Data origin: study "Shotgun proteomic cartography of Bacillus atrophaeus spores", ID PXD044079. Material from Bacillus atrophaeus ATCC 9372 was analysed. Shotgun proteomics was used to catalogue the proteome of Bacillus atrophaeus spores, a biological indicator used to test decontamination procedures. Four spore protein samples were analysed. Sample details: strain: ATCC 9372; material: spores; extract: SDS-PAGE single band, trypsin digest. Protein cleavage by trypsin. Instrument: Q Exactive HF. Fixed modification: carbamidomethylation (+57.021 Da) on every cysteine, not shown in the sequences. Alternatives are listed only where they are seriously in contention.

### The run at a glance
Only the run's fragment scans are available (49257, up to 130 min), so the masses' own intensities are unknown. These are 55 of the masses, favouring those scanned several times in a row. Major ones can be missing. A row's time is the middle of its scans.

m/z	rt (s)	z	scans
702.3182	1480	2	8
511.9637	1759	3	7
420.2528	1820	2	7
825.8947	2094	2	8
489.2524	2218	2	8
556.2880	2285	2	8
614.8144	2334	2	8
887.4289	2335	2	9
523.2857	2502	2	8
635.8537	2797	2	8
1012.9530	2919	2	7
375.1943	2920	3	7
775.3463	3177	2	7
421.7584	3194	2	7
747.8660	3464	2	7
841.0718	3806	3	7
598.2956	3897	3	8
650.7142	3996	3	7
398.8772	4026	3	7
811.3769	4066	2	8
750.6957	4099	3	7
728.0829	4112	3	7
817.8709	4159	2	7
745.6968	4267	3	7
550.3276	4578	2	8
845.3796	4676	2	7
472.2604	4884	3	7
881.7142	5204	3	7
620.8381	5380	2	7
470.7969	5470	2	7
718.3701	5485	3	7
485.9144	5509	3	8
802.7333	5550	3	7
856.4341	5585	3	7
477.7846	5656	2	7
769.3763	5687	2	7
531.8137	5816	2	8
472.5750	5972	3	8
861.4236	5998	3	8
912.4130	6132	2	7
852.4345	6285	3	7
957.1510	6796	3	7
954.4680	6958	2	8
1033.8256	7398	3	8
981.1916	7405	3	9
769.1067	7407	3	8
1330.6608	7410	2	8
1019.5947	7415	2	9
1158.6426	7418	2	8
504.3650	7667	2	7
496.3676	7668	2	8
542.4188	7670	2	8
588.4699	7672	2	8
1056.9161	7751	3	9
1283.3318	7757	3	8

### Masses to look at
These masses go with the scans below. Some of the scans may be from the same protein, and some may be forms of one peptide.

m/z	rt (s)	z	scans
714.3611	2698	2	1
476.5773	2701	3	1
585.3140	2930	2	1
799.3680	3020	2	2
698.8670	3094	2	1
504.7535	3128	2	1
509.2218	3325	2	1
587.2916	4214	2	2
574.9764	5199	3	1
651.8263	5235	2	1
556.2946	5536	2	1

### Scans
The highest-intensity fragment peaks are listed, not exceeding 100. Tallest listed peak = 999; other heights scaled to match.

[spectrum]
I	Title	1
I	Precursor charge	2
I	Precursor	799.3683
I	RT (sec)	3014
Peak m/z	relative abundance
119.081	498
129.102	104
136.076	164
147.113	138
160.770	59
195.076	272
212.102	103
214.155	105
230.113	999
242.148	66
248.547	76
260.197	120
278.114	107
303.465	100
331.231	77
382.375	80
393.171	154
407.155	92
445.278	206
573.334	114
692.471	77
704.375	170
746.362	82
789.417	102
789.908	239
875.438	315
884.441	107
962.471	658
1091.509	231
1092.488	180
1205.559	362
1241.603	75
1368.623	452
Ranking:
#1 TQYNESGNMQNALK [0.99]
Fragment ions: {"y1": 147.113, "y2": 260.197, "y3": 331.231, "y4": 445.278, "y5": 573.334, "y6": 704.375, "y8": 875.438, "y9": 962.471, "y10": 1091.509, "y11": 1205.559, "y12": 1368.623, "b2": 230.113, "y1-18": 129.102, "b2-18": 212.102, "int YN": 278.114, "int YNE": 407.155, "imm. Y": 136.076}

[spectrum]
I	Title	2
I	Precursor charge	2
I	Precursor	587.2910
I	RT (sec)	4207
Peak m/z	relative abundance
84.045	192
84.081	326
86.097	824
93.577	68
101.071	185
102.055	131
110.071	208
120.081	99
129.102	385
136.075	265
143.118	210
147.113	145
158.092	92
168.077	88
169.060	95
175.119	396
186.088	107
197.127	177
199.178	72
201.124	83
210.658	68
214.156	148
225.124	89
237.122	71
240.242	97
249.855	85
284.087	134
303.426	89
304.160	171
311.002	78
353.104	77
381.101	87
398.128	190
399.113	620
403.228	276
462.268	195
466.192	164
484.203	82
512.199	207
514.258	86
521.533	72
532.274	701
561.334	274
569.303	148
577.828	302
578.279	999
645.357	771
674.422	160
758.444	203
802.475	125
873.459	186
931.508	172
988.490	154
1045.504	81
Ranking:
#1 QGDDLLEVER [0.99]
Fragment ions: {"y1": 175.119, "y2": 304.160, "y3": 403.228, "y4": 532.274, "y5": 645.357, "y6": 758.444, "y7": 873.459, "y8": 988.490, "y9": 1045.504, "b2": 186.088, "y4-18": 514.258, "b2-18": 168.077, "b2-17": 169.060, "b3-17": 284.087, "b4-18": 398.128, "b4-17": 399.113, "b5-17": 512.199, "a1": 101.071, "a2": 158.092, "prec-18(2+)": 578.279, "imm. E-18": 84.045, "imm. L/I": 86.097, "imm. E": 102.055}
Another precursor seems to contribute: QLEQLVTVSR (2+), giving y4 462.268, y5 561.334, y6 674.422, y7 802.475

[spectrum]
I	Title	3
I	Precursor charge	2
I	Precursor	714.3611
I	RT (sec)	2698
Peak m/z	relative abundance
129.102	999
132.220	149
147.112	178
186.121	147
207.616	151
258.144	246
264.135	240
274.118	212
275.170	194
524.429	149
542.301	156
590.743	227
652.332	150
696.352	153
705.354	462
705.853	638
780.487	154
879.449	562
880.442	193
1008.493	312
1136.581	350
Ranking:
#1 QYKEGLGTFEQK [0.99]
Fragment ions: {"y1": 147.112, "y2": 275.170, "y5": 652.332, "y8": 879.449, "y9": 1008.493, "y10": 1136.581, "y1-18": 129.102, "y2-17": 258.144, "b2-18": 274.118, "a2": 264.135, "prec-18(2+)": 705.354, "prec-17(2+)": 705.853}

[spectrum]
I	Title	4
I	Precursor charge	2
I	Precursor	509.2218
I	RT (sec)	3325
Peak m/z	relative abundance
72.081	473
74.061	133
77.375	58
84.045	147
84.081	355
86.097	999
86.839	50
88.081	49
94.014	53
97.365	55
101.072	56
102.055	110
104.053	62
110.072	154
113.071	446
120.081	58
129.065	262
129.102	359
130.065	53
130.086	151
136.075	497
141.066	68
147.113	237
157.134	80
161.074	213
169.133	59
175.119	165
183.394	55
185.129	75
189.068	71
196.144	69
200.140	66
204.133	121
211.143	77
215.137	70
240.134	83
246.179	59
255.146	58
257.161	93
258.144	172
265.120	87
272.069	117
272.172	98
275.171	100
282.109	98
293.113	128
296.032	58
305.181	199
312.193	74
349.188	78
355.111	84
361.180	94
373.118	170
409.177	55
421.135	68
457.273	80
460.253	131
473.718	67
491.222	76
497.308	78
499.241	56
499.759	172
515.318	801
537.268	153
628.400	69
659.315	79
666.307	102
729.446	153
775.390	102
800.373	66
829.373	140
Ranking:
#1 GMYEFDQK [0.99]
Fragment ions: {"y1": 147.113, "y2": 275.171, "y4": 537.268, "y5": 666.307, "y6": 829.373, "b2": 189.068, "y1-18": 129.102, "y1-17": 130.086, "y2-18": 257.161, "y2-17": 258.144, "a2": 161.074, "imm. E-18": 84.045, "imm. K-17": 84.081, "imm. Q": 101.072, "imm. E": 102.055, "imm. M": 104.053, "imm. F": 120.081, "imm. Y": 136.075}

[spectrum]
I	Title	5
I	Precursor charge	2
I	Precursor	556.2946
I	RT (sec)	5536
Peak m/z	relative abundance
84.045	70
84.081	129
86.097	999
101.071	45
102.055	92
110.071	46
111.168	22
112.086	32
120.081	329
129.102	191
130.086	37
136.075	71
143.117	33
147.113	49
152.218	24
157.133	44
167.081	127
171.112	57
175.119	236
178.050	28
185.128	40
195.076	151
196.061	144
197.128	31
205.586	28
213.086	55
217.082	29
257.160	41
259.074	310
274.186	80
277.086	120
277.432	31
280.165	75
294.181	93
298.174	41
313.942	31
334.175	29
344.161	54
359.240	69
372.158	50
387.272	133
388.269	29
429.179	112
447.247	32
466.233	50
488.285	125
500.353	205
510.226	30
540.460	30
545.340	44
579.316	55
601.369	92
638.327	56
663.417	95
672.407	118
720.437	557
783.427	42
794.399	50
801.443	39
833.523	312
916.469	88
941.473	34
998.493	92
Ranking:
#1 IGFSQIGDFK [0.99]
Fragment ions: {"y1": 147.113, "y2": 294.181, "y4": 466.233, "y5": 579.316, "y7": 794.399, "y8": 941.473, "y9": 998.493, "b2": 171.112, "y1-18": 129.102, "y1-17": 130.086, "a2": 143.117, "imm. Q-17": 84.045, "imm. K-17": 84.081, "imm. L/I": 86.097, "imm. Q": 101.071, "imm. F": 120.081}
Another precursor seems to contribute: EM[Oxidation]IGYLLVR (2+), giving y1 175.119, y2 274.186, b2 277.086, y3 387.272, y4 500.353, y5 663.417, y6 720.437, y7 833.523

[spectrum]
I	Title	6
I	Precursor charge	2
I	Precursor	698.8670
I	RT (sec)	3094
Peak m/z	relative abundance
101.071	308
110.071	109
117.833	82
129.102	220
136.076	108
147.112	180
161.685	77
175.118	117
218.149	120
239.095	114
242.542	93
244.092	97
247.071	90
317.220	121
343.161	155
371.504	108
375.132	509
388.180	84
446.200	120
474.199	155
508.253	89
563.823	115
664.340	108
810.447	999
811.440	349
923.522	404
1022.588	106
Ranking:
#1 MDQVLPSSHVGVK [0.90]
Fragment ions: {"y1": 147.112, "y8": 810.447, "y9": 923.522, "y10": 1022.588, "b2": 247.071, "b3": 375.132, "b4": 474.199, "y1-18": 129.102, "int DQ": 244.092, "int DQV": 343.161, "imm. Q": 101.071, "imm. H": 110.071}

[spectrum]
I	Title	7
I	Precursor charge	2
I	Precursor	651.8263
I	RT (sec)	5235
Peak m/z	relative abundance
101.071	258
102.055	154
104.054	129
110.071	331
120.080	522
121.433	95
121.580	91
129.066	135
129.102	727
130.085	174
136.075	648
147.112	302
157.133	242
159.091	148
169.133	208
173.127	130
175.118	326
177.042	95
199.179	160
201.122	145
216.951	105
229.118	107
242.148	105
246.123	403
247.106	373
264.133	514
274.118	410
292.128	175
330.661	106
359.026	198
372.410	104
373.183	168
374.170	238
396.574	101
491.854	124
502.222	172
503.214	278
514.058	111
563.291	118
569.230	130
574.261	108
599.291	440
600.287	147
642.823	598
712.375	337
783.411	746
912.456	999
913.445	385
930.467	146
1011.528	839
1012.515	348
Ranking:
#1 QYVEAINFYR [0.99]
Fragment ions: {"y1": 175.118, "y4": 599.291, "y5": 712.375, "y6": 783.411, "y7": 912.456, "y8": 1011.528, "b2": 292.128, "b2-18": 274.118, "b3-18": 373.183, "b3-17": 374.170, "b4-17": 503.214, "a1": 101.071, "a2": 264.133, "prec-18(2+)": 642.823, "int VE-28": 201.122, "int VE": 229.118, "imm. E": 102.055, "imm. F": 120.080, "imm. Y": 136.075}

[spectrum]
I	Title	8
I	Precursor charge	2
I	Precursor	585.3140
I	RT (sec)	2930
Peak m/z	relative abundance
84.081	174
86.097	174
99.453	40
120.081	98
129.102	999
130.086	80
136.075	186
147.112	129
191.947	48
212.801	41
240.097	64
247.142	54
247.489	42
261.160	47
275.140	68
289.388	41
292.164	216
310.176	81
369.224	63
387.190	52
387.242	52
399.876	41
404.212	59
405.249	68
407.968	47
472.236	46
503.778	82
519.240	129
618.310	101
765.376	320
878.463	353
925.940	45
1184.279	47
Ranking:
#1 YKIFVDQEK [0.99]
Fragment ions: {"y1": 147.112, "y3": 404.212, "y4": 519.240, "y5": 618.310, "y6": 765.376, "y7": 878.463, "y8(2+)": 503.778, "b2": 292.164, "b3": 405.249, "y1-18": 129.102, "y1-17": 130.086, "y3-17": 387.190, "b2-17": 275.140, "b3-18": 387.242, "int FV": 247.142, "int IF": 261.160, "imm. K-17": 84.081, "imm. L/I": 86.097, "imm. F": 120.081, "imm. Y": 136.075}

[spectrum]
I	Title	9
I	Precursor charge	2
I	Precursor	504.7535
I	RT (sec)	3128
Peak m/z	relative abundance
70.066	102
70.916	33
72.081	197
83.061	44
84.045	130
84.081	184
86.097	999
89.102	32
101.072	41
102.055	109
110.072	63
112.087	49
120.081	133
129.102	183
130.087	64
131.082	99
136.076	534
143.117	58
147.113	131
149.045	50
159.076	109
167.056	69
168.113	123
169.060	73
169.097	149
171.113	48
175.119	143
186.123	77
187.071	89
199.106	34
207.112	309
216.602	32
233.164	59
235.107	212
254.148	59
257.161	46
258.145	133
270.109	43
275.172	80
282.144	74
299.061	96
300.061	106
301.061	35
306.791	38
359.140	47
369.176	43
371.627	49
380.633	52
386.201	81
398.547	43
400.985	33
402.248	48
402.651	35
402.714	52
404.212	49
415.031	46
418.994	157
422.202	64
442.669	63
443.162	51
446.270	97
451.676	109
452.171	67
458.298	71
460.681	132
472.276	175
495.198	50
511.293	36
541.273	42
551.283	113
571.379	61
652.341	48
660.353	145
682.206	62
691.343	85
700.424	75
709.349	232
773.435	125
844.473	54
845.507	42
Compared with scan 3, the neutral mass is about 419.22 Da lighter. Recurring here: scan 3's y1, y2 and y5.
Ranking:
#1 EGLGTFEQK [0.99]
Fragment ions: {"y1": 147.113, "y2": 275.172, "y3": 404.212, "y4": 551.283, "y5": 652.341, "y6": 709.349, "b2": 187.071, "y1-18": 129.102, "y1-17": 130.087, "y2-18": 257.161, "y2-17": 258.145, "y3-18": 386.201, "y6-18": 691.343, "y7-18(2+)": 402.714, "b2-18": 169.060, "b3-18": 282.144, "a1": 102.055, "a2": 159.076, "imm. E-18": 84.045, "imm. K-17": 84.081, "imm. L/I": 86.097, "imm. Q": 101.072, "imm. F": 120.081}
Another precursor seems to contribute: YAISTPVEK (2+), giving b2 235.107, y4 472.276, y6 660.353, y7 773.435, y8 844.473

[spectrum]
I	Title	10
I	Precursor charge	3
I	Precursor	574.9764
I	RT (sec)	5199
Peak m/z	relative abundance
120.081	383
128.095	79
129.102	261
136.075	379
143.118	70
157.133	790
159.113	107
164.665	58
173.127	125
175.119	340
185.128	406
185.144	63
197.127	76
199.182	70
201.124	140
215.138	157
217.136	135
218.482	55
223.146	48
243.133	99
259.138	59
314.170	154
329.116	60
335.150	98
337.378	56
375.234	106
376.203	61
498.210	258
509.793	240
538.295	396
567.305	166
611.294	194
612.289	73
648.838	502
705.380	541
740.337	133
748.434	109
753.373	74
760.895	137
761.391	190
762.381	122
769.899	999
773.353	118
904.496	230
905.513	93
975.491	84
Ranking:
#1 ALEIYDRNPLYTVR [0.99]
Fragment ions: {"y1": 175.119, "y3": 375.234, "y4": 538.295, "y6": 748.434, "y8(2+)": 509.793, "y9(2+)": 567.305, "y10(2+)": 648.838, "y11(2+)": 705.380, "y12(2+)": 769.899, "b2": 185.128, "b3": 314.170, "b8": 975.491, "y12-18(2+)": 760.895, "y12-17(2+)": 761.391, "a2": 157.133, "int TV-28": 173.127, "int TV": 201.124, "int LE-28": 215.138, "int LE": 243.133, "imm. Y": 136.075}

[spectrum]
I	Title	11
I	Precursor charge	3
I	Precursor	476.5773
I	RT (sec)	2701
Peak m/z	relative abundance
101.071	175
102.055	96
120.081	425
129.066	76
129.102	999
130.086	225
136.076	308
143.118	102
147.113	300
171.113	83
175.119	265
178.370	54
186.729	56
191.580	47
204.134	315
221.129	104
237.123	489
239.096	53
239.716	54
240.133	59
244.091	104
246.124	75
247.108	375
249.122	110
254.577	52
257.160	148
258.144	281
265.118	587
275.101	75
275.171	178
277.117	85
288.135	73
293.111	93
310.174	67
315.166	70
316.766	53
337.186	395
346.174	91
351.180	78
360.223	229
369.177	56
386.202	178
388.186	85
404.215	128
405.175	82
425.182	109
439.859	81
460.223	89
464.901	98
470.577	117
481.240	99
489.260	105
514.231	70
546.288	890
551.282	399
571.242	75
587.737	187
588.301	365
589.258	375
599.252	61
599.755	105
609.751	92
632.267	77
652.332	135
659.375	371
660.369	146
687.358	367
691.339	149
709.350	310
The same neutral mass as scan 3, in a different charge state and at about the same time. Recurring here: scan 3's y1, y2 and y5.
Ranking:
#1 QYKEGLGTFEQK [0.99]
Fragment ions: {"y1": 147.113, "y2": 275.171, "y3": 404.215, "y4": 551.282, "y5": 652.332, "y6": 709.350, "y1-18": 129.102, "y1-17": 130.086, "y2-18": 257.160, "y2-17": 258.144, "y3-18": 386.202, "y6-18": 691.339, "y6-18(2+)": 346.174, "b2-17": 275.101, "b5-17": 589.258, "b6-18(2+)": 351.180, "a1": 101.071, "prec-18(3+)": 470.577, "int KEG": 315.166, "int FEQ": 405.175, "imm. E": 102.055, "imm. F": 120.081, "imm. Y": 136.076}

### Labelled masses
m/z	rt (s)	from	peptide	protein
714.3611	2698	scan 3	QYKEGLGTFEQK	Carboxymuconolactone decarboxylase-like domain-containing protein (A0ABN3ZCR2)
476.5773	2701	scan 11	QYKEGLGTFEQK	Carboxymuconolactone decarboxylase-like domain-containing protein (A0ABN3ZCR2)
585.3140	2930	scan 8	YKIFVDQEK	N-acyl amino acid synthase FeeM catalytic core domain-containing protein (A0ABN3Z935)
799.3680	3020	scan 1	TQYNESGNMQNALK	Carboxymuconolactone decarboxylase-like domain-containing protein (A0ABN3ZCR2)
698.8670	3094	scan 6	MDQVLPSSHVGVK	Aspartate phosphatase response regulator (A0ABN3ZCC1)
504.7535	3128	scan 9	EGLGTFEQK	Carboxymuconolactone decarboxylase-like domain-containing protein (A0ABN3ZCR2)
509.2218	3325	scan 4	GMYEFDQK	Aspartate phosphatase response regulator (A0ABN3ZCC1)
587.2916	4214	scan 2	QGDDLLEVER	N-acyl amino acid synthase FeeM catalytic core domain-containing protein (A0ABN3Z935)
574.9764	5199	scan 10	ALEIYDRNPLYTVR	Aspartate phosphatase response regulator (A0ABN3ZCC1)
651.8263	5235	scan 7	QYVEAINFYR	Aspartate phosphatase response regulator (A0ABN3ZCC1)
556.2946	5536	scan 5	IGFSQIGDFK	N-acyl amino acid synthase FeeM catalytic core domain-containing protein (A0ABN3Z935)

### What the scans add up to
- Scans 1, 3, 9 and 11: 3 peptides of Carboxymuconolactone decarboxylase-like domain-containing protein (BATR1942_14280, A0ABN3ZCR2). These scans cover residues 2-27 of its 122 residues.
- Scans 2, 5 and 8: 3 peptides of N-acyl amino acid synthase FeeM catalytic core domain-containing protein (BATR1942_00910, A0ABN3Z935). These scans cover residues 21-29, 70-79 and 149-158 of its 187 residues.
- Scans 4, 6, 7 and 10: 4 peptides of Aspartate phosphatase response regulator (BATR1942_07265, A0ABN3ZCC1). These scans cover residues 1-13, 107-124 and 166-179 of its 377 residues.